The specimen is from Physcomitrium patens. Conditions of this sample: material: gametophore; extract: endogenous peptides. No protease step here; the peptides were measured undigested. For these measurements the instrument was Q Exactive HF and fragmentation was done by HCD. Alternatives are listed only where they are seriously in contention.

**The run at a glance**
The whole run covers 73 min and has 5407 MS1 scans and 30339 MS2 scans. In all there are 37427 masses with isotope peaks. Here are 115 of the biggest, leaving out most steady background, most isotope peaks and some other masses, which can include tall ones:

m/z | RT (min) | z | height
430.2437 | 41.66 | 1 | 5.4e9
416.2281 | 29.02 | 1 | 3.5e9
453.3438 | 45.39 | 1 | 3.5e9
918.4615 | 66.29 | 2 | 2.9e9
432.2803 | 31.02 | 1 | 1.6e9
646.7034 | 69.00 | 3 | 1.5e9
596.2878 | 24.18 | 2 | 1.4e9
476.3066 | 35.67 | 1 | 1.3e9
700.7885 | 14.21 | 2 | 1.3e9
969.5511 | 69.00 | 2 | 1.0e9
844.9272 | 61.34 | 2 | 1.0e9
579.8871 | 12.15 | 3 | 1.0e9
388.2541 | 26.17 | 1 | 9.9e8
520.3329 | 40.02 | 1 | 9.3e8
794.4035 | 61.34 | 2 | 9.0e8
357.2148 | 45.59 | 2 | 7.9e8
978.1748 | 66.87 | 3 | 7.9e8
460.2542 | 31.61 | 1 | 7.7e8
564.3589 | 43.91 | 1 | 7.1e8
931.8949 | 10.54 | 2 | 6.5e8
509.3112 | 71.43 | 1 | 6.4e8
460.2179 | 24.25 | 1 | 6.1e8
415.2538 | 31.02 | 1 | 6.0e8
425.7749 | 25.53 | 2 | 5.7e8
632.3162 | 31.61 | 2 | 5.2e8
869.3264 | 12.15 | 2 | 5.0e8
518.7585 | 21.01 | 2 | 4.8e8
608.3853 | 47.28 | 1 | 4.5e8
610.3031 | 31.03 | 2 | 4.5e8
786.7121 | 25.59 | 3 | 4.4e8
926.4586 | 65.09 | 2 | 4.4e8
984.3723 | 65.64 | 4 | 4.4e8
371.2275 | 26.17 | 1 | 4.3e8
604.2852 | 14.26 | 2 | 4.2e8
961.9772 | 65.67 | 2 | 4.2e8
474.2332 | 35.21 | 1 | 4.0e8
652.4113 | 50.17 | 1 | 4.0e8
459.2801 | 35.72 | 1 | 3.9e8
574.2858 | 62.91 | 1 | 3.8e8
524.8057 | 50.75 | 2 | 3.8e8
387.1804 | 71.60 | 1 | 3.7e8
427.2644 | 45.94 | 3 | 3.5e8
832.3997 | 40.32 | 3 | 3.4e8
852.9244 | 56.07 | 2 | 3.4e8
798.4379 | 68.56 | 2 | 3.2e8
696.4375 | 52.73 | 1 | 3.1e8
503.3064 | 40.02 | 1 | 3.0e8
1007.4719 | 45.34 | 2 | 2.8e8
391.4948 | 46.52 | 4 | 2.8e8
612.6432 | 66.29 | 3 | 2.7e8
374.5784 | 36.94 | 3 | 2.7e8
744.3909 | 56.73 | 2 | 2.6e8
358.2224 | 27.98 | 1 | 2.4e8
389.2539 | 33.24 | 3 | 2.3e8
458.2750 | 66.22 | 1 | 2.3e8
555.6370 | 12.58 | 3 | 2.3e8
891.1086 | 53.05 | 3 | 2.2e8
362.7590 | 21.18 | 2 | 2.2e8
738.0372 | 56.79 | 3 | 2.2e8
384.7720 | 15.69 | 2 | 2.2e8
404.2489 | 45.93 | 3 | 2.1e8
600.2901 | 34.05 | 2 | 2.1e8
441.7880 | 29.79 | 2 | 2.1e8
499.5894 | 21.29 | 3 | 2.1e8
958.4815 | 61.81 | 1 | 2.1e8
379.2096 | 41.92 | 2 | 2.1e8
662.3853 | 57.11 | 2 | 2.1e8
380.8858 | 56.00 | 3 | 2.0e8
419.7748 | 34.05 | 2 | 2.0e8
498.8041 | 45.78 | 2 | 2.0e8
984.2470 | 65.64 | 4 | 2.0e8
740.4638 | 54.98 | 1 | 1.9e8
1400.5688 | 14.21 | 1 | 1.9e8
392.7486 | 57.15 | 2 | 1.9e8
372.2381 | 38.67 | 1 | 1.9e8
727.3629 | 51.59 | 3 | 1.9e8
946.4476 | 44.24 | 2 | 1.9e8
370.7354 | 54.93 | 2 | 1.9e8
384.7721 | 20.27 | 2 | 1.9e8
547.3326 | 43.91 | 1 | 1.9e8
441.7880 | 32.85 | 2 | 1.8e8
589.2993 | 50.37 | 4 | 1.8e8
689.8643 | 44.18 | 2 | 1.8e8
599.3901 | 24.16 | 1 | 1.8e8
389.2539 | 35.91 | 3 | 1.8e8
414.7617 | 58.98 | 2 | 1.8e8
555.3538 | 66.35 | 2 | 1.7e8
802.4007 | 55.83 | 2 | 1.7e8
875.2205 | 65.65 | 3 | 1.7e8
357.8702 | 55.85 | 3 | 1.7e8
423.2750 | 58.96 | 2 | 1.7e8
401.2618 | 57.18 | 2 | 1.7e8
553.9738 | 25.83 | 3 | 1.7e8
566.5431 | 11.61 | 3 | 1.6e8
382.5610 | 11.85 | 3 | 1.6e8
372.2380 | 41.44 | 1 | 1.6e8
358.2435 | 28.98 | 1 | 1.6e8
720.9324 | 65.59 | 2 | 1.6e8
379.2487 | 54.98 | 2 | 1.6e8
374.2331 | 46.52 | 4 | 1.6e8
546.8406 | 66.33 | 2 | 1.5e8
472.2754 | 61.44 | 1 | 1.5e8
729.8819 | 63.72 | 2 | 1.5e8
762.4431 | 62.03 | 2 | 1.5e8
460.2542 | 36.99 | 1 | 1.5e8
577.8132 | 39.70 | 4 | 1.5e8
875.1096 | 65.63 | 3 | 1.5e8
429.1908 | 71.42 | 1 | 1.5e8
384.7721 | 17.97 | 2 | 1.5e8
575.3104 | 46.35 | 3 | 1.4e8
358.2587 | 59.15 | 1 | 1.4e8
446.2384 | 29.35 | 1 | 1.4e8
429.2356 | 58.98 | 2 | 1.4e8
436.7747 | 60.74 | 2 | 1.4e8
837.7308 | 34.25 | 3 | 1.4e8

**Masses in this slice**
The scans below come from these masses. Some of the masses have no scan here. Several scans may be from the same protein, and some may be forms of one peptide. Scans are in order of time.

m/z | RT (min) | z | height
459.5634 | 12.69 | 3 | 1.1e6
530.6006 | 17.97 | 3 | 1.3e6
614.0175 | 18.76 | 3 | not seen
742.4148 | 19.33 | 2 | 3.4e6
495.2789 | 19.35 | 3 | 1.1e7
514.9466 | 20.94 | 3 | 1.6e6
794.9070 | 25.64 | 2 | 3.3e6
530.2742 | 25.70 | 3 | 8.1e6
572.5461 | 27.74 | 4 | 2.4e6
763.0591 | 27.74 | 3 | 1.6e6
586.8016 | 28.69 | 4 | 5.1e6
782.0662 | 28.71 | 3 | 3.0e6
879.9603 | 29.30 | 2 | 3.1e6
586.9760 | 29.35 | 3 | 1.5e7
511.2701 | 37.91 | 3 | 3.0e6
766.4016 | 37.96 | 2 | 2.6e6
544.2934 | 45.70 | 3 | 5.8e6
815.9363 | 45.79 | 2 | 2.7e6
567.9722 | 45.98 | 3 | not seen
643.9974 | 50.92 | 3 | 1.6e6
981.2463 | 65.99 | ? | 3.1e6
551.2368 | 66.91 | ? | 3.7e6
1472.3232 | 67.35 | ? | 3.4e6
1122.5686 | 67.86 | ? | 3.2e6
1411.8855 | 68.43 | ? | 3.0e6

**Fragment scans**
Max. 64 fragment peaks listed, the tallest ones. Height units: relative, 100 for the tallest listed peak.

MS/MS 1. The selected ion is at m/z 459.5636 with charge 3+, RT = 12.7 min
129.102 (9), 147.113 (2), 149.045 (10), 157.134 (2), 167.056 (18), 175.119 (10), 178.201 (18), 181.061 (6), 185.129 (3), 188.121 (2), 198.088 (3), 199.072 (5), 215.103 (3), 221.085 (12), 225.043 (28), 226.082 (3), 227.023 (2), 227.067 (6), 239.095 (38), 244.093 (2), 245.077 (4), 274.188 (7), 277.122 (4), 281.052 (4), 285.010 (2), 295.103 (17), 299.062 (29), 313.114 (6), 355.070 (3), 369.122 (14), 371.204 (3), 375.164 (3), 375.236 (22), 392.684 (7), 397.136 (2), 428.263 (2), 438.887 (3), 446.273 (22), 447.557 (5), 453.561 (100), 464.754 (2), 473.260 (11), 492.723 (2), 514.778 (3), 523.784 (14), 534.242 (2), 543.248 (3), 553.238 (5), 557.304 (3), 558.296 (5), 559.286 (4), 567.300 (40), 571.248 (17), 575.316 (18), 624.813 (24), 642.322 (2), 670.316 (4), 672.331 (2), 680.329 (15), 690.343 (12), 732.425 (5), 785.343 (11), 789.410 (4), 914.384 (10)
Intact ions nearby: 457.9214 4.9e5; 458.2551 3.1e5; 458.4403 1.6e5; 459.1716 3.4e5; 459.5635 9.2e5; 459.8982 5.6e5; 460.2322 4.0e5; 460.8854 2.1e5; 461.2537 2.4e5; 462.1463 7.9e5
Sequence: QDSTRVDEATVR
How sure: firm, 99%
From: Uncharacterized protein (LOC112291085, A9RXR2)
Annotation:
y1	175.12
y3 2+	188.12
int(VD)	215.10
b2-H2O	226.08
b2-NH3	227.07
b2	244.09
int(DE)	245.08
y2	274.19
b3-H2O	313.11
int(RVD)	371.20
y3	375.24
b7-H2O 2+	392.68
y4-H2O	428.26
y4	446.27
precursor-H2O 3+	453.56
y8 2+	473.26
b9-H2O 2+	492.72
y9-H2O 2+	514.78
y9 2+	523.78
b10-H2O 2+	543.25
y5-H2O	557.30
y10 2+	567.30
b5-NH3	571.25
y5	575.32
y11 2+	624.81
b6-NH3	670.32
y6-H2O	672.33
y6	690.34
b7-NH3	785.34
y7	789.41
b8-NH3	914.38

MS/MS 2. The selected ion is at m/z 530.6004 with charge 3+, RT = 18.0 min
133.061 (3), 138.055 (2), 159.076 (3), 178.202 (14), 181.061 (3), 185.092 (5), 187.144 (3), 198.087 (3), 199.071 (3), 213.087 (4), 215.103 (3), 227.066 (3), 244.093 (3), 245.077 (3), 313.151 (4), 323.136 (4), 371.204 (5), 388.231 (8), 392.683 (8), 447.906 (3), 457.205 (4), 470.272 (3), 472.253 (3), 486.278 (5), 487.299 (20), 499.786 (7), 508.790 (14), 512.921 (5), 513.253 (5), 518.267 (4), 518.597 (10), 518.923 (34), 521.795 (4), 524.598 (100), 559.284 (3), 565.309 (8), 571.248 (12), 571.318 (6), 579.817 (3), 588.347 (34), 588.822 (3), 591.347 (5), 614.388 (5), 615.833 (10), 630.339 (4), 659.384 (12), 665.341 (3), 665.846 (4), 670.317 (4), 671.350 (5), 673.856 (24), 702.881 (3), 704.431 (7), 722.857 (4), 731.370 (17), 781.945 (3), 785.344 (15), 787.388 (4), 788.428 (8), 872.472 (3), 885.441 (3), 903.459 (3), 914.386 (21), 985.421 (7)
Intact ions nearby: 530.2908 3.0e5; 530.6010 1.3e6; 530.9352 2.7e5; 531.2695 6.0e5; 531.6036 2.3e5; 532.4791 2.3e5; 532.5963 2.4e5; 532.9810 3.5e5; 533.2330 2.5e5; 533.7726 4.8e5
Compared with scan 1, the neutral mass is about 213.11 Da heavier. Recurring here: scan 1's b2. Moved by the same mass: scan 1's y1 to 388.23 (y3 here), y2 to 487.30 (y4 here), y3 to 588.35 (y5 here), y4 to 659.38 (y6 here), y5 to 788.43 (y7 here).
Sequence: QDSTRVDEATVRVN
How sure: firm, 99%
From: Uncharacterized protein (LOC112291085, A9RXR2)
Annotation:
y1	133.06
y2-NH3	215.10
b2-NH3	227.07
b2	244.09
int(DE)	245.08
y3-NH3	371.20
y3	388.23
b7-H2O 2+	392.68
b8-H2O 2+	457.21
y4-NH3	470.27
int(TRVD)	472.25
y4	487.30
precursor-H2O 3+	524.60
b5-NH3	571.25
y5-NH3	571.32
y10 2+	579.82
y5	588.35
y11 2+	630.34
y6	659.38
y12-NH3 2+	665.34
y12-NH3 2+ 13C	665.85
b6-NH3	670.32
y12 2+	673.86
y13-NH3 2+	722.86
y13 2+	731.37
b7-NH3	785.34
y7	788.43
y8-H2O	885.44
y8	903.46
b8-NH3	914.39
b9-NH3	985.42

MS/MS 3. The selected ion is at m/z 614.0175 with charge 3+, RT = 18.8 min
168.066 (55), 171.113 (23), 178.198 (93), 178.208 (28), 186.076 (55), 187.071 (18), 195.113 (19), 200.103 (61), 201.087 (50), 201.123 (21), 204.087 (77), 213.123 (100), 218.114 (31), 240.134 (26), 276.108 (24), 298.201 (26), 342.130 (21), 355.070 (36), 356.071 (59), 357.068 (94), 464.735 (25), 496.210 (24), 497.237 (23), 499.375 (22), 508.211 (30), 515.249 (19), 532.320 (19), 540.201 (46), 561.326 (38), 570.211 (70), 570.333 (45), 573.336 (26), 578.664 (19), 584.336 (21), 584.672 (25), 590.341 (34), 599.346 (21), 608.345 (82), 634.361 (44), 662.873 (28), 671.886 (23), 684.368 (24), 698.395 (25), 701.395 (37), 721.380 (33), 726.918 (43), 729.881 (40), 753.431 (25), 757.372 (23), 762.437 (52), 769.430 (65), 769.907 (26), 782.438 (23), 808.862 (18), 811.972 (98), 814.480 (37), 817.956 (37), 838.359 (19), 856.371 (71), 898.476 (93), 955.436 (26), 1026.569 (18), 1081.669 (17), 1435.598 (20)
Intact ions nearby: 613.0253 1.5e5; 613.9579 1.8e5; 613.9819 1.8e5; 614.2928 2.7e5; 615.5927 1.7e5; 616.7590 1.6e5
Sequence: TVRVNAGAEKLQGKAVQA
How sure: firm, 99%
From: Uncharacterized protein (LOC112291085, A9RXR2)
Annotation:
y2-H2O	200.10
y2-NH3	201.09
b2	201.12
y2	218.11
b11-H2O 2+	561.33
b5	570.33
y6	573.34
precursor-NH3 3+	608.35
b12 2+	634.36
b13 2+	662.87
y7-NH3	684.37
b7	698.40
y7	701.40
b14 2+	726.92
b15-H2O 2+	753.43
b15 2+	762.44
b8	769.43
b16 2+	811.97
y8	814.48
b9	898.48
b10	1026.57

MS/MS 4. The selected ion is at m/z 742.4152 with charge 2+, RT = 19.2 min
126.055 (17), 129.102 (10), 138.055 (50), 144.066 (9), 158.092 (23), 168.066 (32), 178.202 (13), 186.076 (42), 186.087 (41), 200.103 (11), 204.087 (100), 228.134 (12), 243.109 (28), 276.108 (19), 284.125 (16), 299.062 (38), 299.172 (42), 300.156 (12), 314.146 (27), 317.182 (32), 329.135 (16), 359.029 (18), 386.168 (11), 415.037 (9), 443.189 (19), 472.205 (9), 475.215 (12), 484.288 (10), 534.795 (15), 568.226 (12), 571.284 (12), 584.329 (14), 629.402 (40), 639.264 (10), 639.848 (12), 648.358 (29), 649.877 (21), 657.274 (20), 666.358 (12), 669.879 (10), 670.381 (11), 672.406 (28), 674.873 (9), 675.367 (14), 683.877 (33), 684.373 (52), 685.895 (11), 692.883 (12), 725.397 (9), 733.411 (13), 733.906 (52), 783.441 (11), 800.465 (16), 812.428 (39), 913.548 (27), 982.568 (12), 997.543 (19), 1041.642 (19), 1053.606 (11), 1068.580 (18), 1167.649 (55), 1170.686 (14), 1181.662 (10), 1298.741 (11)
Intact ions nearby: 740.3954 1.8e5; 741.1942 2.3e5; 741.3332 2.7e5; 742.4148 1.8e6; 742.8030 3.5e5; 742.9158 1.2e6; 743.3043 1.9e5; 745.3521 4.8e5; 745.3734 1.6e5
Sequence: NAGAEKLQGKAVQAV
How sure: firm, 99%
From: Uncharacterized protein (LOC112291085, A9RXR2)
Annotation:
a2	158.09
b2	186.09
int(QA)	200.10
int(VQ)	228.13
b3	243.11
y3-H2O	299.17
y3-NH3	300.16
b4	314.15
y3	317.18
b5	443.19
b11 2+	534.80
b6	571.28
b12 2+	584.33
b13-NH3 2+	639.85
b13 2+	648.36
y13 2+	649.88
b7-H2O	666.36
y7	672.41
b14-H2O 2+	674.87
b14-NH3 2+	675.37
b14 2+	683.88
b7	684.37
precursor-H2O 2+	733.41
precursor-NH3 2+	733.91
y8-NH3	783.44
y8	800.47
b8	812.43
y9	913.55
b10	997.54
y10	1041.64
b11	1068.58
b12	1167.65
y11	1170.69
y13	1298.74

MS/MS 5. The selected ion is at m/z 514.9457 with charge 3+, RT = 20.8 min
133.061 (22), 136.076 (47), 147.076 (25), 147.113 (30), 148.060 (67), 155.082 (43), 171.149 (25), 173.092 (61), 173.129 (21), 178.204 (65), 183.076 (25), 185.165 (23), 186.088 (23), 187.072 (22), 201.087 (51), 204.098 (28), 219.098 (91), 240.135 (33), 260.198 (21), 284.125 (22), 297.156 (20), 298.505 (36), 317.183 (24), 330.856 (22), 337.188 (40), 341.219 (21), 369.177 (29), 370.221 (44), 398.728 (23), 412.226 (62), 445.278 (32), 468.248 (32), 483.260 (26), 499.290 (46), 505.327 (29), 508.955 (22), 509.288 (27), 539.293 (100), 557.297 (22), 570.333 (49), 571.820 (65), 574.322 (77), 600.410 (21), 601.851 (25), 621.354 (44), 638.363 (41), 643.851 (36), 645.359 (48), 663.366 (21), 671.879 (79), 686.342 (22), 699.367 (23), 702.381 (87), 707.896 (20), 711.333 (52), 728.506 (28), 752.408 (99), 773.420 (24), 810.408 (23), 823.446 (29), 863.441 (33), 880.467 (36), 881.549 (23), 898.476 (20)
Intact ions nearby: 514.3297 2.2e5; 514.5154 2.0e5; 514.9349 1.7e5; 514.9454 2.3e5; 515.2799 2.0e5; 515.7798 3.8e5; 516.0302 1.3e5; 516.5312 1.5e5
Sequence: EATVRVNAGAEKLQG
How sure: firm, 99%
From: Uncharacterized protein (LOC112291085, A9RXR2)
Annotation:
a2	173.09
b2-H2O	183.08
y2-H2O	186.09
y2-NH3	187.07
b2	201.09
y2	204.10
b3-H2O	284.13
y3	317.18
int(RVN)	370.22
b8-H2O 2+	412.23
y4	445.28
int(EKLQ)	499.29
b5-H2O	539.29
y11 2+	571.82
y5	574.32
y12 2+	621.35
b6-H2O	638.36
y6	645.36
y13-NH3 2+	663.37
y13 2+	671.88
y7	702.38
b7-H2O	752.41
y8	773.42
b8-H2O	823.45
b9-H2O	880.47
b9	898.48

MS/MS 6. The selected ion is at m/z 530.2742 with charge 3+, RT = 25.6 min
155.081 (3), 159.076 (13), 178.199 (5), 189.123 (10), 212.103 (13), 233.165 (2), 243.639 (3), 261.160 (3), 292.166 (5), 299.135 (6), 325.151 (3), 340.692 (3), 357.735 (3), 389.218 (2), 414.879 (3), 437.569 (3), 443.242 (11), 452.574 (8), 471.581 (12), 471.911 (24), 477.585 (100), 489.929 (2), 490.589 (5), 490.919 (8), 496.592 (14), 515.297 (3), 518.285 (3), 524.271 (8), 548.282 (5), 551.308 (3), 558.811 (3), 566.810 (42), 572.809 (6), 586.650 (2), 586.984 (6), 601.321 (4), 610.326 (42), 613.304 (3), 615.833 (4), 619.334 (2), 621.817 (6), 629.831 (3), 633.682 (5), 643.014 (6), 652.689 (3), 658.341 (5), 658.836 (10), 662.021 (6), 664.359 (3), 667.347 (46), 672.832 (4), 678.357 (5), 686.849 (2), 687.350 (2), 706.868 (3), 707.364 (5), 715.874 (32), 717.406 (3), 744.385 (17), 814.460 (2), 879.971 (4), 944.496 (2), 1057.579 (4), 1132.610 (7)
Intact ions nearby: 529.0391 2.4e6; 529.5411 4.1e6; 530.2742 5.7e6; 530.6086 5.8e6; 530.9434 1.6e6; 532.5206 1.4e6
Sequence: TGPNSPSARAGKEFLG
How sure: good, 90%
From: Uncharacterized protein (LOC112291085, A9RXR2)
Annotation:
int(GP)	155.08
b2	159.08
y2	189.12
int(PN)	212.10
int(FL-CO)	233.17
int(FL)	261.16
int(PNS)	299.14
y14 3+	477.59
y15 3+	496.59
y10 2+	518.29
precursor-H2O 3+	524.27
y11 2+	566.81
y12-H2O 2+	601.32
y12 2+	610.33
y13-H2O 2+	658.34
y13-NH3 2+	658.84
y13 2+	667.35
y14-H2O 2+	706.87
y14-NH3 2+	707.36
y14 2+	715.87
y15 2+	744.39
y11	1132.61

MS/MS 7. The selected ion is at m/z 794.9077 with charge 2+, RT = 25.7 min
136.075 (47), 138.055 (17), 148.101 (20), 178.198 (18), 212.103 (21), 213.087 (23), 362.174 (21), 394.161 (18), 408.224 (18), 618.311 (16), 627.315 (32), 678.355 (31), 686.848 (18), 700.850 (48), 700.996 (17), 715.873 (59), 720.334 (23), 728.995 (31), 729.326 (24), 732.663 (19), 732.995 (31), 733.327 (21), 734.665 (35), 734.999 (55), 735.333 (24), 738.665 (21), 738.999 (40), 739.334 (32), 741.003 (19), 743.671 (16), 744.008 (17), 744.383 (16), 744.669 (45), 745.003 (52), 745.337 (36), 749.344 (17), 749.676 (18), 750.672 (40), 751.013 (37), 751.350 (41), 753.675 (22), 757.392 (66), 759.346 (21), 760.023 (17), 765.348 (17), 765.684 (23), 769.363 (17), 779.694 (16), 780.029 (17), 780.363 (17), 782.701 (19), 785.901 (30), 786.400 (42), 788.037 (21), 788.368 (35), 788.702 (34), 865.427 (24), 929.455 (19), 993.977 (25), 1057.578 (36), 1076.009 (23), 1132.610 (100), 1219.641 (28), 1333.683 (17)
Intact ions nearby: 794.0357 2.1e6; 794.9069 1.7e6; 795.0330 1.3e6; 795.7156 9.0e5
Same neutral mass as scan 6, at another charge and at about the same time. Shared peaks include that scan's y11, y14 2+ and y15 2+.
Sequence: TGPNSPSARAGKEFLG
How sure: firm, 99%
From: Uncharacterized protein (LOC112291085, A9RXR2)
Annotation:
b13-H2O 2+	618.31
b13 2+	627.32
b14 2+	700.85
y14 2+	715.87
y15 2+	744.38
b15 2+	757.39
precursor-H2O 2+	785.90
precursor-NH3 2+	786.40
y11	1132.61
y12	1219.64
y13	1333.68

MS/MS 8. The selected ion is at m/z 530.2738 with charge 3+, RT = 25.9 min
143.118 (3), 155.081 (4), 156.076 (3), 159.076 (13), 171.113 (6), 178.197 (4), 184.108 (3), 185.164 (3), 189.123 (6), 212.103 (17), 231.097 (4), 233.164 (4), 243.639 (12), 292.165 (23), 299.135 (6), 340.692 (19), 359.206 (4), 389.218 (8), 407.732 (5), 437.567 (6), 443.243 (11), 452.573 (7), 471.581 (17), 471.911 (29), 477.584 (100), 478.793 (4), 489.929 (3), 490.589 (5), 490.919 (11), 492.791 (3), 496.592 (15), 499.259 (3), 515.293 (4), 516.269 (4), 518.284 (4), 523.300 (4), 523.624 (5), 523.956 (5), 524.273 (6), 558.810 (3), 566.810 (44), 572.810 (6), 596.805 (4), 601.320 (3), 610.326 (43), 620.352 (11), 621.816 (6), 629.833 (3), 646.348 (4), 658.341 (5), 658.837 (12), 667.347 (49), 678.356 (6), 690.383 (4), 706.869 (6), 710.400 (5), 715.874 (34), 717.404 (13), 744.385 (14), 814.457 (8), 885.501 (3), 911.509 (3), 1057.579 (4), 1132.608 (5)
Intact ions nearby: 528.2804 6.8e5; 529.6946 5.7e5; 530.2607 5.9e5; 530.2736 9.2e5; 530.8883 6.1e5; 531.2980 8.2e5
Same precursor as scan 6 and at about the same time. Recurring here: scan 6's y11, y11 2+, y12 2+, y13 2+, y14 2+, y14 3+, y15 2+ and y15 3+.
Sequence: TGPNSPSARAGKEFLG
How sure: good, 90%
From: Uncharacterized protein (LOC112291085, A9RXR2)
Annotation:
b2	159.08
y2-H2O	171.11
y2	189.12
int(PNS)	299.14
y14 3+	477.58
y15 3+	496.59
y10 2+	518.28
precursor-H2O 3+	524.27
y11 2+	566.81
y12-H2O 2+	601.32
y12 2+	610.33
y13-H2O 2+	658.34
y13-NH3 2+	658.84
y13 2+	667.35
y14-H2O 2+	706.87
y14 2+	715.87
y15 2+	744.39
y11	1132.61

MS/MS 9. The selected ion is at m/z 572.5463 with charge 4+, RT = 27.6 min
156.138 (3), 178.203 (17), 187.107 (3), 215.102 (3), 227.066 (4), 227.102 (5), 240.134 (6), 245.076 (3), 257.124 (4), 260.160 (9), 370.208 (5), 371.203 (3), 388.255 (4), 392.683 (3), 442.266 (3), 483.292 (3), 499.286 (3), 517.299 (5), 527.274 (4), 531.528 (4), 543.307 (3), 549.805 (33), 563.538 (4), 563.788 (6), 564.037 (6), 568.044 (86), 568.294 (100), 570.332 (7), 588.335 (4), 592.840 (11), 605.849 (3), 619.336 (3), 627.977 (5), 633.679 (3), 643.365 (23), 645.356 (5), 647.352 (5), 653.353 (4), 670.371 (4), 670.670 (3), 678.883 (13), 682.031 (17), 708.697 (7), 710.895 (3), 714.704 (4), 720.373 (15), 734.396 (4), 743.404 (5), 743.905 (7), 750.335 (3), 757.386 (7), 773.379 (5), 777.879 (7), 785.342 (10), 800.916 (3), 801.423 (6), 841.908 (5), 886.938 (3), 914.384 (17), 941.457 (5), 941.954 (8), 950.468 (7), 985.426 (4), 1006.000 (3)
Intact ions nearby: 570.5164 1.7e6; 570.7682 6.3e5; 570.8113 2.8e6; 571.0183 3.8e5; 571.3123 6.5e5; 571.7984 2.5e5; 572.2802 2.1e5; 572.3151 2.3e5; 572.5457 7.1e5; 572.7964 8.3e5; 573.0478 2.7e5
Sequence: QDSTRVDEATVRVNAGAEKLQ
How sure: firm, 99%
From: Uncharacterized protein (LOC112291085, A9RXR2)
Annotation:
int(VD-CO)	187.11
int(VD)	215.10
b2-NH3	227.07
int(DE)	245.08
y2	260.16
int(RVD)	371.20
y3	388.26
b7-H2O 2+	392.68
int(AEKL)	442.27
y4-H2O	499.29
y4	517.30
y10 2+	543.31
precursor-H2O 4+	568.04
precursor-NH3 4+	568.29
y5	588.34
y11 2+	592.84
y17 3+	619.34
y12 2+	643.37
y6	645.36
y13-NH3 2+	670.37
y13 2+	678.88
y19 3+	682.03
y20 3+	720.37
y14-H2O 2+	734.40
y14 2+	743.40
y14 2+ 13C	743.91
b14-NH3 2+	777.88
b7-NH3	785.34
y15 2+	800.92
y15 2+ 13C	801.42
b16-NH3 2+	841.91
b8-NH3	914.38
b18-H2O 2+	941.46
b18-NH3 2+	941.95
b18 2+	950.47
b9-NH3	985.43
b19-NH3 2+	1006.00

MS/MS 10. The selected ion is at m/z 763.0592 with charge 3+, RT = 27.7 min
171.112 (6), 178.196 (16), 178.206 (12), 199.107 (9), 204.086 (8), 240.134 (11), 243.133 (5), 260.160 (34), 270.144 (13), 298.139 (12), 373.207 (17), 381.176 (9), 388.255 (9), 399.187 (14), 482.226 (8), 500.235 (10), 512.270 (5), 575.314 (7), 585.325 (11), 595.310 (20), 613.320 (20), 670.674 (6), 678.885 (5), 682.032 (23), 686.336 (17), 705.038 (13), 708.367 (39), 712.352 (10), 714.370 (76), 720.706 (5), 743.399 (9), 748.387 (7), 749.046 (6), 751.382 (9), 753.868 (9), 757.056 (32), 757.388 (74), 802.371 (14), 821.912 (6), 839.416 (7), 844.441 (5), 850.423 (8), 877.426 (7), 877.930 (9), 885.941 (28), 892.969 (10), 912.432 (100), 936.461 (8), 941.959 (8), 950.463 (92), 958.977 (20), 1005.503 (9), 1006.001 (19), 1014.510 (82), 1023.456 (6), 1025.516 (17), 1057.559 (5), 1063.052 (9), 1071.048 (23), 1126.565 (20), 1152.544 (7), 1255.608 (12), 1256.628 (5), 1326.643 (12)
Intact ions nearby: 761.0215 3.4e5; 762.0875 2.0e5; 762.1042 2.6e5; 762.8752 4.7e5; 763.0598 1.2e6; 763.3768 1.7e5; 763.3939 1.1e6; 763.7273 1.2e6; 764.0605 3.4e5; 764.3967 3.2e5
Same neutral mass as scan 9, in a different charge state and at about the same time. Shared peaks include scan 9's b18 2+, y2, y3, y13 2+, y14 2+ and y19 3+.
Sequence: QDSTRVDEATVRVNAGAEKLQ
How sure: good, 90%
From: Uncharacterized protein (LOC112291085, A9RXR2)
Annotation:
y2-NH3	243.13
y2	260.16
y3	388.26
y13 2+	678.89
y19 3+	682.03
y14 2+	743.40
precursor-H2O 3+	757.06
precursor-NH3 3+	757.39
b7	802.37
b15 2+	821.91
b16 2+	850.42
b17-NH3 2+	877.43
b17-NH3 2+ 13C	877.93
b17 2+	885.94
b18 2+	950.46
b19-H2O 2+	1005.50
b19-NH3 2+	1006.00
b19 2+	1014.51
b20 2+	1071.05
Likely co-fragmented peptide: TPAETLPEPSEPEK (2+), giving b2 199.11, b3 270.14, y3 373.21, b4 399.19, b5 500.24, b6 613.32, y6 686.34, b8 839.42, y8 912.43, y9 1025.52, y10 1126.57, b11 1152.54, y11 1255.61, y12 1326.64

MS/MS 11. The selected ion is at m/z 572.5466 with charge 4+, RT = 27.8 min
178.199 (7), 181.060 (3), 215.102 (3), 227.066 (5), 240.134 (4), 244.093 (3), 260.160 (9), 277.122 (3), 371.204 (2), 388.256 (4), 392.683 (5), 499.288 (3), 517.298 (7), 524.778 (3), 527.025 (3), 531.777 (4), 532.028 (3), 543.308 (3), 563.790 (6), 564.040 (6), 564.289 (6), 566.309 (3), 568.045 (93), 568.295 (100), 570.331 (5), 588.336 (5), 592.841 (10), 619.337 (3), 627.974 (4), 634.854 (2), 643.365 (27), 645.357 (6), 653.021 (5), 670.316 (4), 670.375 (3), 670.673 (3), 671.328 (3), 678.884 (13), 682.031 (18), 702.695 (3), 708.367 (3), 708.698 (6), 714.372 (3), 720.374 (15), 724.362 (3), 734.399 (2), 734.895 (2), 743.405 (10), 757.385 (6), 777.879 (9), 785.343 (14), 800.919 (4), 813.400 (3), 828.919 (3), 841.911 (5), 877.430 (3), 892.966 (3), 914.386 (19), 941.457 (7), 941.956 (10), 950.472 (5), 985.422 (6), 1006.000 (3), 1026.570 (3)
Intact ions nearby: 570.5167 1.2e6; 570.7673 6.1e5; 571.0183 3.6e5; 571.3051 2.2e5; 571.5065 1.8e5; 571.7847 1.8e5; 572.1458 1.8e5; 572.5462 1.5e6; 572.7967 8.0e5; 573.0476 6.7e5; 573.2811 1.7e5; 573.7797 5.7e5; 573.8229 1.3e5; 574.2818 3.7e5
Same precursor as scan 9 and at about the same time. The peaks in common include that scan's y11 2+, y12 2+, y13 2+, y14 2+, y15 2+, y17 3+, y19 3+ and y20 3+.
Sequence: QDSTRVDEATVRVNAGAEKLQ
How sure: firm, 99%
From: Uncharacterized protein (LOC112291085, A9RXR2)
Annotation:
int(VD)	215.10
b2-NH3	227.07
b2	244.09
y2	260.16
int(RVD)	371.20
y3	388.26
b7-H2O 2+	392.68
y4-H2O	499.29
y4	517.30
y10 2+	543.31
precursor-H2O 4+	568.05
precursor-NH3 4+	568.30
y5	588.34
y11 2+	592.84
y17 3+	619.34
y12-NH3 2+	634.85
y12 2+	643.37
y6	645.36
y18 3+	653.02
b6-NH3	670.32
y13-NH3 2+	670.38
b12-NH3 2+	671.33
y13 2+	678.88
y19 3+	682.03
b20 3+	714.37
y20 3+	720.37
y14-H2O 2+	734.40
y14-NH3 2+	734.90
y14 2+	743.41
b14-NH3 2+	777.88
b7-NH3	785.34
y15 2+	800.92
b16-NH3 2+	841.91
b17-NH3 2+	877.43
b8-NH3	914.39
b18-H2O 2+	941.46
b18-NH3 2+	941.96
b9-NH3	985.42
b19-NH3 2+	1006.00

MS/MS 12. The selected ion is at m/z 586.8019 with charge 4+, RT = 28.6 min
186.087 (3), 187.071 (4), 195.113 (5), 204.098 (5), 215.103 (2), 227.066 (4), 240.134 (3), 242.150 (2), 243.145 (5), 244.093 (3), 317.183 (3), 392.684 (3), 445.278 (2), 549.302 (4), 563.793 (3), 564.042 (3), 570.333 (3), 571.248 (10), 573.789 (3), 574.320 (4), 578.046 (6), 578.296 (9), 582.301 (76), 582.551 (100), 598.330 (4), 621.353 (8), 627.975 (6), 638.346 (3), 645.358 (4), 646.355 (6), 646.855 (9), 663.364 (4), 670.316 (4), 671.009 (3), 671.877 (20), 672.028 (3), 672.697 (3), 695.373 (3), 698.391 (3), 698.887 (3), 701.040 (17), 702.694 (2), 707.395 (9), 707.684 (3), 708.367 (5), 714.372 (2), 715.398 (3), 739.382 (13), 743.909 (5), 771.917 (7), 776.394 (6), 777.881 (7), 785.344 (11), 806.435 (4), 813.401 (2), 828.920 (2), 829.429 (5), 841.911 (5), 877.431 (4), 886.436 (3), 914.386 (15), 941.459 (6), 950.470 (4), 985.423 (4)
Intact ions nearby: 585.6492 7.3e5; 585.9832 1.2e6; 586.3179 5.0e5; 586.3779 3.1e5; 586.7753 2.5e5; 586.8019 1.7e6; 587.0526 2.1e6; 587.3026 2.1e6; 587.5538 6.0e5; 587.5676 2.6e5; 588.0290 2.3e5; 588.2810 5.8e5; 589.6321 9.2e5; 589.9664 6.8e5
Against scan 11, this peptide measures about 57.02 Da heavier. The peaks in common include scan 11's b2 and b20 3+. Moved by the same mass, divided by the ion's charge: scan 11's y2 to 317.18 (y3 here), y3 to 445.28 (y4 here), y4 to 574.32 (y5 here), y5 to 645.36 (y6 here), y11 2+ to 621.35 (y12 2+ here).
Sequence: QDSTRVDEATVRVNAGAEKLQG
How sure: firm, 99%
From: Uncharacterized protein (LOC112291085, A9RXR2)
Annotation:
y2-H2O	186.09
y2-NH3	187.07
y2	204.10
int(VD)	215.10
b2-NH3	227.07
int(LQ)	242.15
b2	244.09
y3	317.18
b7-H2O 2+	392.68
y4	445.28
b5-NH3	571.25
y5	574.32
precursor-H2O 4+	582.30
precursor-NH3 4+	582.55
y12 2+	621.35
y18 3+	638.35
y6	645.36
y13-NH3 2+	663.36
b6-NH3	670.32
y13 2+	671.88
y19 3+	672.03
y14-H2O 2+	698.39
y14-NH3 2+	698.89
y20 3+	701.04
y14 2+	707.40
b20 3+	714.37
y21 3+	739.38
y15 2+	771.92
b14-NH3 2+	777.88
b7-NH3	785.34
b15-NH3 2+	813.40
y16 2+	829.43
b16-NH3 2+	841.91
b17-NH3 2+	877.43
b8-NH3	914.39
b18-H2O 2+	941.46
b18 2+	950.47
b9-NH3	985.42

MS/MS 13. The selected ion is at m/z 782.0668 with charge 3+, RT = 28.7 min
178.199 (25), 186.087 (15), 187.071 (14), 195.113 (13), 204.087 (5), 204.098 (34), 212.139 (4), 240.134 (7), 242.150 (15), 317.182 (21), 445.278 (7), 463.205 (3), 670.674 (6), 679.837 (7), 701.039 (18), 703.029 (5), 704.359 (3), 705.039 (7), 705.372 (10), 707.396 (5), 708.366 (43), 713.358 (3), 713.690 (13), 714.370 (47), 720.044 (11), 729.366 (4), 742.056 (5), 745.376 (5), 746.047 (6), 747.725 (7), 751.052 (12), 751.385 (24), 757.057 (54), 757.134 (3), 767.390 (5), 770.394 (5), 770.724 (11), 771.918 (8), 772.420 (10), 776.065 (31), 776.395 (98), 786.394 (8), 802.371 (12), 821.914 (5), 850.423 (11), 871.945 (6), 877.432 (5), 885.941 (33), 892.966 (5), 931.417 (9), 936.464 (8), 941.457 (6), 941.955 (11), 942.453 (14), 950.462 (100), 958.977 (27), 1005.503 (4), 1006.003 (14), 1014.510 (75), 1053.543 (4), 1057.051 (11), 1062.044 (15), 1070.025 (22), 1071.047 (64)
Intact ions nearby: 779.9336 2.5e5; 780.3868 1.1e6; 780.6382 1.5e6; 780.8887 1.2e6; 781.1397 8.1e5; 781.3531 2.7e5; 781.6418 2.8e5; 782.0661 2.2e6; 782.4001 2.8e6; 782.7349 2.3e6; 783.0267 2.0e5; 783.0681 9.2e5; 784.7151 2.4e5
Same neutral mass as scan 12, at another charge and at about the same time. Shared peaks include scan 12's b18 2+, y2, y3, y4, y14 2+, y15 2+ and y20 3+.
Sequence: QDSTRVDEATVRVNAGAEKLQG
How sure: firm, 99%
From: Uncharacterized protein (LOC112291085, A9RXR2)
Annotation:
y2-H2O	186.09
y2-NH3	187.07
y2	204.10
int(LQ)	242.15
y3	317.18
y4	445.28
b12 2+	679.84
y20 3+	701.04
y14 2+	707.40
b13 2+	729.37
y15 2+	771.92
y15 2+ 13C	772.42
precursor-H2O 3+	776.07
precursor-NH3 3+	776.40
b14 2+	786.39
b7	802.37
b15 2+	821.91
b16 2+	850.42
b17-NH3 2+	877.43
b17 2+	885.94
b8	931.42
b18-H2O 2+	941.46
b18-NH3 2+	941.96
b18-NH3 2+ 13C	942.45
b18 2+	950.46
b19-H2O 2+	1005.50
b19-NH3 2+	1006.00
b19 2+	1014.51
b20-H2O 2+	1062.04
b20 2+	1071.05

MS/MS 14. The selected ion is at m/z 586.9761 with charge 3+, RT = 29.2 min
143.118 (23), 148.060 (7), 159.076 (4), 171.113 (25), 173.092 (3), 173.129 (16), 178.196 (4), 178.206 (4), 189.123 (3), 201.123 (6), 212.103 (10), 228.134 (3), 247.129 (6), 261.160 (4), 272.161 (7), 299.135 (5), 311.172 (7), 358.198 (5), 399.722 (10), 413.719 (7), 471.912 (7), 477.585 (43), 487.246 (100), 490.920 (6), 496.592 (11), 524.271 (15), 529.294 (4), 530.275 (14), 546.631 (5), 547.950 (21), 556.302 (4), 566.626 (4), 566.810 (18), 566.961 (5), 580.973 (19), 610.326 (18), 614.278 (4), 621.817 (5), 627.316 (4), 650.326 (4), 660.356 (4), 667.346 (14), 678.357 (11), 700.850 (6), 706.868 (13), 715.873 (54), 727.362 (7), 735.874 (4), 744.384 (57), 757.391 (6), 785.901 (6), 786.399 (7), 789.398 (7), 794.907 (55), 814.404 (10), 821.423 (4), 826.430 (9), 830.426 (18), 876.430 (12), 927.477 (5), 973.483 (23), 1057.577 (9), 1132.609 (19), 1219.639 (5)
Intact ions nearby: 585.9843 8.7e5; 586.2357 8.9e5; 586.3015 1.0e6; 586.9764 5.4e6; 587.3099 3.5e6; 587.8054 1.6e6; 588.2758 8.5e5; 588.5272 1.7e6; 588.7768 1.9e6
Compared with scan 7, this peptide measures about 170.11 Da heavier. Shared peaks include scan 7's y11, y12, y14 2+ and y15 2+. Moved by the same mass, divided by the ion's charge: scan 7's b14 2+ to 785.90 (b16 2+ here).
Sequence: VATGPNSPSARAGKEFLG
How sure: good, 90%
From: Uncharacterized protein (LOC112291085, A9RXR2)
Annotation:
a2	143.12
int(TG)	159.08
b2	171.11
int(AT)	173.09
y2	189.12
int(PN)	212.10
int(FL)	261.16
b3	272.16
int(PNS)	299.14
b4-H2O	311.17
y15 3+	496.59
y16 3+	530.28
y11 2+	566.81
precursor-H2O 3+	580.97
y12 2+	610.33
b7	627.32
y13 2+	667.35
y14-H2O 2+	706.87
y14 2+	715.87
y15-NH3 2+	735.87
y15 2+	744.38
b16 2+	785.90
y16-NH3 2+	786.40
y16 2+	794.91
y17-H2O 2+	821.42
y17 2+	830.43
y11	1132.61
y12	1219.64

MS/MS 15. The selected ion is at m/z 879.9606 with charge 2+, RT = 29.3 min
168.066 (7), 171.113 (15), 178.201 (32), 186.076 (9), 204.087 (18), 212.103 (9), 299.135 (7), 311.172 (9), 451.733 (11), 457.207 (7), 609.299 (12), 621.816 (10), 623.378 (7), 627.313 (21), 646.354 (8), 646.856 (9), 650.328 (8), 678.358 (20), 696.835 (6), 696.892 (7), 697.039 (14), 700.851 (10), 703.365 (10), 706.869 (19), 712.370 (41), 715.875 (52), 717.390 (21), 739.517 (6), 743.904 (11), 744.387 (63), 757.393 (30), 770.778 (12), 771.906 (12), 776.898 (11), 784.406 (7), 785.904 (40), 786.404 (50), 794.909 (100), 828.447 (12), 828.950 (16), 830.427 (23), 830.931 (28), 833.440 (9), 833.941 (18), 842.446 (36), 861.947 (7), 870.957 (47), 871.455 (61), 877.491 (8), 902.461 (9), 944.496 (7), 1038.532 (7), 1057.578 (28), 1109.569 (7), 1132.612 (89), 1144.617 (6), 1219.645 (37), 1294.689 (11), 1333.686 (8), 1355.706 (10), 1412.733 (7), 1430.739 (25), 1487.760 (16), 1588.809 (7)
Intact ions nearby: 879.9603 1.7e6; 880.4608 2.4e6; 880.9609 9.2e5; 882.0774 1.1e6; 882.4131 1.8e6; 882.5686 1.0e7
The same neutral mass as scan 14, at another charge and at about the same time. The peaks in common include scan 14's b7, b16 2+, y11, y12, y14 2+, y15 2+, y16 2+ and y17 2+.
Sequence: VATGPNSPSARAGKEFLG
How sure: firm, 99%
From: Uncharacterized protein (LOC112291085, A9RXR2)
Annotation:
b2	171.11
int(PN)	212.10
int(PNS)	299.14
b4-H2O	311.17
b7-H2O	609.30
b7	627.31
y14-H2O 2+	706.87
b15 2+	712.37
y14 2+	715.88
y15 2+	744.39
b16-H2O 2+	776.90
b16 2+	785.90
b16 2+ 13C	786.40
y16 2+	794.91
y17 2+	830.43
y17 2+ 13C	830.93
b17-H2O 2+	833.44
b17-H2O 2+ 13C	833.94
b17 2+	842.45
precursor-H2O 2+	870.96
precursor-NH3 2+	871.46
y8	877.49
b11	1038.53
b12	1109.57
y11	1132.61
y12	1219.65
b14	1294.69
y13	1333.69
y14-H2O	1412.73
y14	1430.74
y15	1487.76
y16	1588.81

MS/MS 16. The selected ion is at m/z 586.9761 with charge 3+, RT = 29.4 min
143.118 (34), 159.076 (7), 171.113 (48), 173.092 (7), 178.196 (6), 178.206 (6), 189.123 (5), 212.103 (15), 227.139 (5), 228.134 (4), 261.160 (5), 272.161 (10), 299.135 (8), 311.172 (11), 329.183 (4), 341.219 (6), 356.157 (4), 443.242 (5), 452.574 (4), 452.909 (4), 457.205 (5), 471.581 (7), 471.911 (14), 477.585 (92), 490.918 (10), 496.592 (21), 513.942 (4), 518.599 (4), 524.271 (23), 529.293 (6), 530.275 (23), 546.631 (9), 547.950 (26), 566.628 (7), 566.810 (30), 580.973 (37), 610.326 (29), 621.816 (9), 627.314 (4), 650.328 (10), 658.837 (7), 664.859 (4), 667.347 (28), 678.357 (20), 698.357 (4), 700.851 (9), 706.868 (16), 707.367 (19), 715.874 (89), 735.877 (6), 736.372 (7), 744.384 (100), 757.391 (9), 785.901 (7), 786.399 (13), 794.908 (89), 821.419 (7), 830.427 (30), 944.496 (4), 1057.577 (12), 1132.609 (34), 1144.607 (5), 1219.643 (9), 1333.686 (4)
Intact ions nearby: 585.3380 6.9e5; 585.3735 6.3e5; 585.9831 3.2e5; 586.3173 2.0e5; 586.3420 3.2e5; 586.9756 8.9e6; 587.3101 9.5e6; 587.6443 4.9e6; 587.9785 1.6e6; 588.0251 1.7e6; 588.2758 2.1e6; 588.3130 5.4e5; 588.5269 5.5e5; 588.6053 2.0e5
The same precursor as scan 14 and at about the same time. The peaks in common include scan 14's y12 2+, y13 2+, y14 2+, y15 2+, y15 3+, y16 2+, y16 3+ and y17 2+.
Sequence: VATGPNSPSARAGKEFLG
How sure: good, 90%
From: Uncharacterized protein (LOC112291085, A9RXR2)
Annotation:
a2	143.12
int(TG)	159.08
b2	171.11
int(AT)	173.09
y2	189.12
int(PN)	212.10
int(FL)	261.16
b3	272.16
int(PNS)	299.14
b4-H2O	311.17
b4	329.18
int(GPNS)	356.16
y15 3+	496.59
y16 3+	530.28
y11 2+	566.81
precursor-H2O 3+	580.97
y12 2+	610.33
b7	627.31
y13-NH3 2+	658.84
y13 2+	667.35
y14-H2O 2+	706.87
y14-NH3 2+	707.37
y14 2+	715.87
y15-NH3 2+	735.88
y15-NH3 2+ 13C	736.37
y15 2+	744.38
b16 2+	785.90
y16-NH3 2+	786.40
y16 2+	794.91
y17-H2O 2+	821.42
y17 2+	830.43
y11	1132.61
y12	1219.64
y13	1333.69

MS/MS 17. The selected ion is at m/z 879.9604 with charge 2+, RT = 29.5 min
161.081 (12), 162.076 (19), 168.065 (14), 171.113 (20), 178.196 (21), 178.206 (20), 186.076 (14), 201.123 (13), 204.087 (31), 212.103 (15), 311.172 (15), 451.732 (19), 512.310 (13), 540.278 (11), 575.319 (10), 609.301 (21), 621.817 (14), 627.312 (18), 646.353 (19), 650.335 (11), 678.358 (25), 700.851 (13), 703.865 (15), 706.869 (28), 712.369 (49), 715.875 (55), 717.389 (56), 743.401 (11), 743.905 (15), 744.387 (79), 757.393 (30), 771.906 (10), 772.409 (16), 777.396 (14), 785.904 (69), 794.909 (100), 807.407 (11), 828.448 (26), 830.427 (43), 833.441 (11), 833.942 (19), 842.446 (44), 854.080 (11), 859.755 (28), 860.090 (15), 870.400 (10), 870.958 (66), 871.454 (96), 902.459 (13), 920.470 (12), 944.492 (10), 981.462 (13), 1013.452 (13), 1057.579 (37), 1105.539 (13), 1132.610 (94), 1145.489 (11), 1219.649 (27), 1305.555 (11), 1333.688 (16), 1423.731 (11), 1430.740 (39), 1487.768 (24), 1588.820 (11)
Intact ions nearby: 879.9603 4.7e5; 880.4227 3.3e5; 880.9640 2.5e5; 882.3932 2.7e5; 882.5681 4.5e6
Same neutral mass as scan 14, in a different charge state and at about the same time. The peaks in common include scan 14's b7, b16 2+, y11, y12, y14 2+, y15 2+, y16 2+ and y17 2+.
Sequence: VATGPNSPSARAGKEFLG
How sure: firm, 99%
From: Uncharacterized protein (LOC112291085, A9RXR2)
Annotation:
b2	171.11
int(PN)	212.10
b4-H2O	311.17
b6	540.28
y5-H2O	575.32
b7-H2O	609.30
b7	627.31
y14-H2O 2+	706.87
b15 2+	712.37
y14 2+	715.88
y15 2+	744.39
b16-NH3 2+	777.40
b16 2+	785.90
y16 2+	794.91
y17 2+	830.43
b17-H2O 2+	833.44
b17-H2O 2+ 13C	833.94
b17 2+	842.45
precursor-H2O 2+	870.96
precursor-NH3 2+	871.45
y11	1132.61
y12	1219.65
y13	1333.69
b15	1423.73
y14	1430.74
y15	1487.77
y16	1588.82

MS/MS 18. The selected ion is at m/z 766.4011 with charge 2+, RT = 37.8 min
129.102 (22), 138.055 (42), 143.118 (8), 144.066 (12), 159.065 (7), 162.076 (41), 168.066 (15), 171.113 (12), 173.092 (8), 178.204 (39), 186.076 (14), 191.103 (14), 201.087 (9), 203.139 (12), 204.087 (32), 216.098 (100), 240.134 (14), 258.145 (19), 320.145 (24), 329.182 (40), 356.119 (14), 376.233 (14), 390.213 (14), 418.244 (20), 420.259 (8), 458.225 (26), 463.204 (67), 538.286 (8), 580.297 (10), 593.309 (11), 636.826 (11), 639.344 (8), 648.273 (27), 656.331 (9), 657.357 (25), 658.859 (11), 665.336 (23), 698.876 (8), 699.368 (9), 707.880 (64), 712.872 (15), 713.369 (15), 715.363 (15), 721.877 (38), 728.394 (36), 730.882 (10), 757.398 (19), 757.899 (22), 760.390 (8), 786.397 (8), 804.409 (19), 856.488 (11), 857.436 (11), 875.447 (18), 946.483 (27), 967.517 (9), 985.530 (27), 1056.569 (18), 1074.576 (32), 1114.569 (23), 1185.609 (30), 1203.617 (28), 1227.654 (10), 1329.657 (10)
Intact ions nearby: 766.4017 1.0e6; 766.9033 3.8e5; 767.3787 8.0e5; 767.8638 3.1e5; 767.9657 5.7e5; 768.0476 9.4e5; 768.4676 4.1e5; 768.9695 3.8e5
Sequence: TNIEKAAKEAESGLA
How sure: firm, 99%
From: Uncharacterized protein (LOC112291085, A9RXR2)
Annotation:
int(GL-CO)	143.12
int(GL)	171.11
int(EA-CO)	173.09
int(EA)	201.09
y2	203.14
b2	216.10
int(EK-H2O)	240.13
int(EK)	258.15
b3	329.18
b4	458.23
b11 2+	593.31
b12 2+	636.83
b6-H2O	639.34
b13-H2O 2+	656.33
b6	657.36
y13 2+	658.86
b13 2+	665.34
b14-H2O 2+	712.87
b14-NH3 2+	713.37
b14 2+	721.88
b7	728.39
precursor-H2O 2+	757.40
precursor-H2O 2+ 13C	757.90
y8-H2O	786.40
y8	804.41
b8	856.49
y9-H2O	857.44
y9	875.45
y10	946.48
b9-H2O	967.52
b9	985.53
b10	1056.57
y11	1074.58
b11	1185.61
y12	1203.62
b13	1329.66

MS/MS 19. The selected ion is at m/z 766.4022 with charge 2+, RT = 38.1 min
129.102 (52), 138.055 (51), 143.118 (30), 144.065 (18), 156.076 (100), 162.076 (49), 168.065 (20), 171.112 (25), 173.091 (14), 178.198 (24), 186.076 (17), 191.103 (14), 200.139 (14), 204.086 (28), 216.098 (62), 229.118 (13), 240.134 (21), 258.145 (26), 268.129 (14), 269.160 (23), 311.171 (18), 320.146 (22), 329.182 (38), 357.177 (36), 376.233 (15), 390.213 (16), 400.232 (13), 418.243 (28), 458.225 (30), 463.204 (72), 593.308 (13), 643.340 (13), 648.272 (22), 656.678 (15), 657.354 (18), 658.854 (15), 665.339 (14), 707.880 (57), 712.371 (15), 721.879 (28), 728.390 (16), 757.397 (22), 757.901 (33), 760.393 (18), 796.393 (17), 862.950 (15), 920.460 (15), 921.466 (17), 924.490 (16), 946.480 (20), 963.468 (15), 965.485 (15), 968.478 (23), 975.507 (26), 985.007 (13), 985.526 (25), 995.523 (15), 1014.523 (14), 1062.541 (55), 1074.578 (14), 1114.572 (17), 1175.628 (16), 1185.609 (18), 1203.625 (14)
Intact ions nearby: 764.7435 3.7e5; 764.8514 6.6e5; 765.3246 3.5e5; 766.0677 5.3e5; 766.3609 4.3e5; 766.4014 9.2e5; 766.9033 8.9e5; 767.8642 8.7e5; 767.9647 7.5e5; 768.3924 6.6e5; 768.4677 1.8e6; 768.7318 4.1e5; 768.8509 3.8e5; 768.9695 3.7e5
Same precursor as scan 18 and at about the same time. Recurring here: that scan's b11, b11 2+, b13 2+, b14 2+, y10, y11, y12 and y13 2+.
Sequence: TNIEKAAKEAESGLA
How sure: firm, 99%
From: Uncharacterized protein (LOC112291085, A9RXR2)
Annotation:
b2	216.10
int(SGL-H2O)	240.13
int(SGL)	258.15
b3-H2O	311.17
b3	329.18
int(NIE)	357.18
b4	458.23
b11 2+	593.31
b6	657.35
y13 2+	658.85
b13 2+	665.34
b14 2+	721.88
b7	728.39
precursor-H2O 2+	757.40
precursor-H2O 2+ 13C	757.90
y10	946.48
b9	985.53
y11	1074.58
b11	1185.61
y12	1203.63

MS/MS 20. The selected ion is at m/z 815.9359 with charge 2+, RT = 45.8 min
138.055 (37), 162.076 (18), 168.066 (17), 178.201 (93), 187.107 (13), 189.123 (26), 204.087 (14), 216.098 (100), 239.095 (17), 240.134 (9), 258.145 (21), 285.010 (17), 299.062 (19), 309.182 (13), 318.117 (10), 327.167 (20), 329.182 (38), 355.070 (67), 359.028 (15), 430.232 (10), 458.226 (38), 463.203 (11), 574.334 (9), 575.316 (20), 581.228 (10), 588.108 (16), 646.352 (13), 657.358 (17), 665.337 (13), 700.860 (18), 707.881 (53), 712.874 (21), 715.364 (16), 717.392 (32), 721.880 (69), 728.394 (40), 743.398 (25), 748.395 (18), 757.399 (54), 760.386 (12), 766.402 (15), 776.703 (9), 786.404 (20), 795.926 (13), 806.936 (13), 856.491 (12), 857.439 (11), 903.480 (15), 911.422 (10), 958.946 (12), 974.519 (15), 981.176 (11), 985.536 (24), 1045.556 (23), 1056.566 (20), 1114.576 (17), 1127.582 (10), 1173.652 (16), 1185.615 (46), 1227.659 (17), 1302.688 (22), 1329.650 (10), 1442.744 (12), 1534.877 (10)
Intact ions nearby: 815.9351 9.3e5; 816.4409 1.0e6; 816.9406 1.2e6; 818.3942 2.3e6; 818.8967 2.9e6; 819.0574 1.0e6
Compared with scan 19, this peptide measures about 99.07 Da heavier. Recurring here: that scan's b3, b4, b6, b7, b9, b11, b13 2+ and b14 2+. Moved by the same mass: that scan's y10 to 1045.56 (y11 here), y11 to 1173.65 (y12 here), y12 to 1302.69 (y13 here).
Sequence: TNIEKAAKEAESGLAV
How sure: firm, 99%
From: Uncharacterized protein (LOC112291085, A9RXR2)
Annotation:
y2	189.12
b2	216.10
int(EK-H2O)	240.13
int(EK)	258.15
b3	329.18
a4	430.23
b4	458.23
b6	657.36
b13 2+	665.34
b14-H2O 2+	712.87
b14 2+	721.88
b7	728.39
b15-H2O 2+	748.40
b15 2+	757.40
precursor-H2O 2+	806.94
b8	856.49
y9	903.48
y10	974.52
b9	985.54
y11	1045.56
b10	1056.57
y12	1173.65
b11	1185.62
y13	1302.69
b14	1442.74

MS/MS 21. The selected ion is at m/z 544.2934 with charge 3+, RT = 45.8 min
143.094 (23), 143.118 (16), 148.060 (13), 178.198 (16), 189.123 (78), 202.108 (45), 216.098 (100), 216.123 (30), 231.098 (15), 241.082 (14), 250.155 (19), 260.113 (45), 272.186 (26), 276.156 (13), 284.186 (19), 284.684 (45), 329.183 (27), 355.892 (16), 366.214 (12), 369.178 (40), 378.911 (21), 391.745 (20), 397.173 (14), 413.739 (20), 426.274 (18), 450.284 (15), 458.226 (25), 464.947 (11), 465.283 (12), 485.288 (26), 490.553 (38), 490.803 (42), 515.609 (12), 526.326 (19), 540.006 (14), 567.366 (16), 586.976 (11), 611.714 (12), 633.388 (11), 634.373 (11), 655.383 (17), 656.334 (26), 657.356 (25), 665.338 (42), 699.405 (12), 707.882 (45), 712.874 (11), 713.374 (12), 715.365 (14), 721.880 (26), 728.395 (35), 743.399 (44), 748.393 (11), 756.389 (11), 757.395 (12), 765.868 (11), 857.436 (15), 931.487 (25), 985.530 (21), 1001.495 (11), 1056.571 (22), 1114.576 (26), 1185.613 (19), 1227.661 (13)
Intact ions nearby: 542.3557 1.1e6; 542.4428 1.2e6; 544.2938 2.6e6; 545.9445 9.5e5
Same neutral mass as scan 20, at another charge and at about the same time. The peaks in common include scan 20's b7, b9, b10, b11, b13 2+, b14 2+, b15 2+ and y2.
Sequence: TNIEKAAKEAESGLAV
How sure: firm, 99%
From: Uncharacterized protein (LOC112291085, A9RXR2)
Annotation:
y2	189.12
b2	216.10
b3	329.18
b4	458.23
b13-H2O 2+	656.33
b6	657.36
b13 2+	665.34
b14-H2O 2+	712.87
b14-H2O 2+ 13C	713.37
b14 2+	721.88
b7	728.40
b15-H2O 2+	748.39
b15 2+	757.40
b9	985.53
b10	1056.57
b11	1185.61

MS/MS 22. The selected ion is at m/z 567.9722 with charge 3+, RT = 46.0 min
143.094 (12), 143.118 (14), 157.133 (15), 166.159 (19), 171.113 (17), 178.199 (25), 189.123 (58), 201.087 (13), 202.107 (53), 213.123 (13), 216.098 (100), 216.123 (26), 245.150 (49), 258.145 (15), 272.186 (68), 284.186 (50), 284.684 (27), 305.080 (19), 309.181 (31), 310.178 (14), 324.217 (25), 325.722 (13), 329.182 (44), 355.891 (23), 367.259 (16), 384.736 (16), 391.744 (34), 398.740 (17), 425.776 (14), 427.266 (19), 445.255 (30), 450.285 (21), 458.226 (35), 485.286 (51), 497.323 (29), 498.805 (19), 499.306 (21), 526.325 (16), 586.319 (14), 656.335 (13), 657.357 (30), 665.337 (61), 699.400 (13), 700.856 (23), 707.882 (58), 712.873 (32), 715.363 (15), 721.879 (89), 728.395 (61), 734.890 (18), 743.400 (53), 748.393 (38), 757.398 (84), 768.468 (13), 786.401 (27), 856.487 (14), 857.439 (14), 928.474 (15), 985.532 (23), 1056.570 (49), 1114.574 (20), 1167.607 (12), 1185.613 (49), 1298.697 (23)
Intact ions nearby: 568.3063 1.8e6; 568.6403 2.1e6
Relative to scan 21, the neutral mass is about 71.04 Da heavier. Recurring here: scan 21's b6, b7, b9, b10, b11, b13 2+, b14 2+ and b15 2+.
Sequence: TNIEKAAKEAESGLAVA
How sure: firm, 99%
From: Uncharacterized protein (LOC112291085, A9RXR2)
Annotation:
y2-H2O	171.11
y2	189.12
int(EA)	201.09
b2	216.10
int(EK)	258.15
b3	329.18
b4	458.23
b5	586.32
b13-H2O 2+	656.34
b6	657.36
b13 2+	665.34
b14-H2O 2+	712.87
b14 2+	721.88
b7	728.40
b15-H2O 2+	748.39
b15 2+	757.40
b8	856.49
b9	985.53
b10	1056.57
b11-H2O	1167.61
b11	1185.61

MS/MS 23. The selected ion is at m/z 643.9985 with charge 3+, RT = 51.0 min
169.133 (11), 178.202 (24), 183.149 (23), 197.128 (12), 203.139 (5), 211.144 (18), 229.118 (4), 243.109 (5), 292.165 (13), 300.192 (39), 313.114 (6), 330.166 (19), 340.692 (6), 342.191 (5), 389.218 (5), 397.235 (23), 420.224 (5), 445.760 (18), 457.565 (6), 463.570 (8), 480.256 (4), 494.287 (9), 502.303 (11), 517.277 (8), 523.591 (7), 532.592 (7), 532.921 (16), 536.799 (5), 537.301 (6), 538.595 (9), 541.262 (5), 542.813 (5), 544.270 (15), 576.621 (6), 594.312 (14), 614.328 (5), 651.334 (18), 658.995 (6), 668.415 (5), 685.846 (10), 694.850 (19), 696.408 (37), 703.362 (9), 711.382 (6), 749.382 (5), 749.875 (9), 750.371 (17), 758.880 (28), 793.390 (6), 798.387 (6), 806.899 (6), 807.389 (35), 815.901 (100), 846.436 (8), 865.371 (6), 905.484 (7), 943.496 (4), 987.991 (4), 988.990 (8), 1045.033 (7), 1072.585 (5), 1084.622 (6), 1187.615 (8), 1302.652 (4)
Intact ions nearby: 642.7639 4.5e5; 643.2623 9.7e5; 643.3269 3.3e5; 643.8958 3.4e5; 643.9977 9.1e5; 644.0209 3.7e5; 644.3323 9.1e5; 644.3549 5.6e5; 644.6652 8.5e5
Sequence: DAKARVGNFLDNSQNPLA
How sure: good, 90%
From: Uncharacterized protein (LOC112291085, A9RXR2)
Annotation:
int(PL-CO)	183.15
y2	203.14
int(PL)	211.14
int(LD)	229.12
int(QN)	243.11
y3	300.19
b7-H2O 2+	340.69
b9 2+	480.26
b10 2+	536.80
b10 2+ 13C	537.30
b11 2+	594.31
b12 2+	651.33
b13-H2O 2+	685.85
b13 2+	694.85
b14-H2O 2+	749.88
b14-NH3 2+	750.37
b14 2+	758.88
b15-H2O 2+	806.90
b15-NH3 2+	807.39
b15 2+	815.90
b10	1072.59
b11	1187.62

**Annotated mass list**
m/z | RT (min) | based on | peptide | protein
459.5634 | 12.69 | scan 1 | QDSTRVDEATVR | Uncharacterized protein (A9RXR2)
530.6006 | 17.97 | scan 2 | QDSTRVDEATVRVN | Uncharacterized protein (A9RXR2)
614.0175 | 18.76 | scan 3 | TVRVNAGAEKLQGKAVQA | Uncharacterized protein (A9RXR2)
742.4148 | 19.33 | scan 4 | NAGAEKLQGKAVQAV | Uncharacterized protein (A9RXR2)
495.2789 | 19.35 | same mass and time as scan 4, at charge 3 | NAGAEKLQGKAVQAV | Uncharacterized protein (A9RXR2)
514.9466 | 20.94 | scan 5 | EATVRVNAGAEKLQG | Uncharacterized protein (A9RXR2)
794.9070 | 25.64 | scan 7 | TGPNSPSARAGKEFLG | Uncharacterized protein (A9RXR2)
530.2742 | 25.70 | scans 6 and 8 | TGPNSPSARAGKEFLG | Uncharacterized protein (A9RXR2)
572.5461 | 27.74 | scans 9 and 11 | QDSTRVDEATVRVNAGAEKLQ | Uncharacterized protein (A9RXR2)
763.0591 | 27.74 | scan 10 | QDSTRVDEATVRVNAGAEKLQ | Uncharacterized protein (A9RXR2)
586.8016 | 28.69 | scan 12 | QDSTRVDEATVRVNAGAEKLQG | Uncharacterized protein (A9RXR2)
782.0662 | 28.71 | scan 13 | QDSTRVDEATVRVNAGAEKLQG | Uncharacterized protein (A9RXR2)
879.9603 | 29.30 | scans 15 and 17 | VATGPNSPSARAGKEFLG | Uncharacterized protein (A9RXR2)
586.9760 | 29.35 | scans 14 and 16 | VATGPNSPSARAGKEFLG | Uncharacterized protein (A9RXR2)
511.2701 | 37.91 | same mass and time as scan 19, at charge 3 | TNIEKAAKEAESGLA | Uncharacterized protein (A9RXR2)
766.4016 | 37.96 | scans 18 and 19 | TNIEKAAKEAESGLA | Uncharacterized protein (A9RXR2)
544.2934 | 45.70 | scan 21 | TNIEKAAKEAESGLAV | Uncharacterized protein (A9RXR2)
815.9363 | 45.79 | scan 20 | TNIEKAAKEAESGLAV | Uncharacterized protein (A9RXR2)
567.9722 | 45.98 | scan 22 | TNIEKAAKEAESGLAVA | Uncharacterized protein (A9RXR2)
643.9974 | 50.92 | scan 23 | DAKARVGNFLDNSQNPLA | Uncharacterized protein (A9RXR2)
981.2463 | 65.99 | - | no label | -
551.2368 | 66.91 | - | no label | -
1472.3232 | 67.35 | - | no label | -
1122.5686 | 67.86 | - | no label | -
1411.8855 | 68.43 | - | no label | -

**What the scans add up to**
- Scans 1, 2, 3, 4, 5, 6, 7, 8, 9, 10, 11, 12, 13, 14, 15, 16, 17, 18, 19, 20, 21, 22 and 23: 13 peptides of Uncharacterized protein (LOC112291085, A9RXR2). These scans cover residues 166-244 of its 306 residues.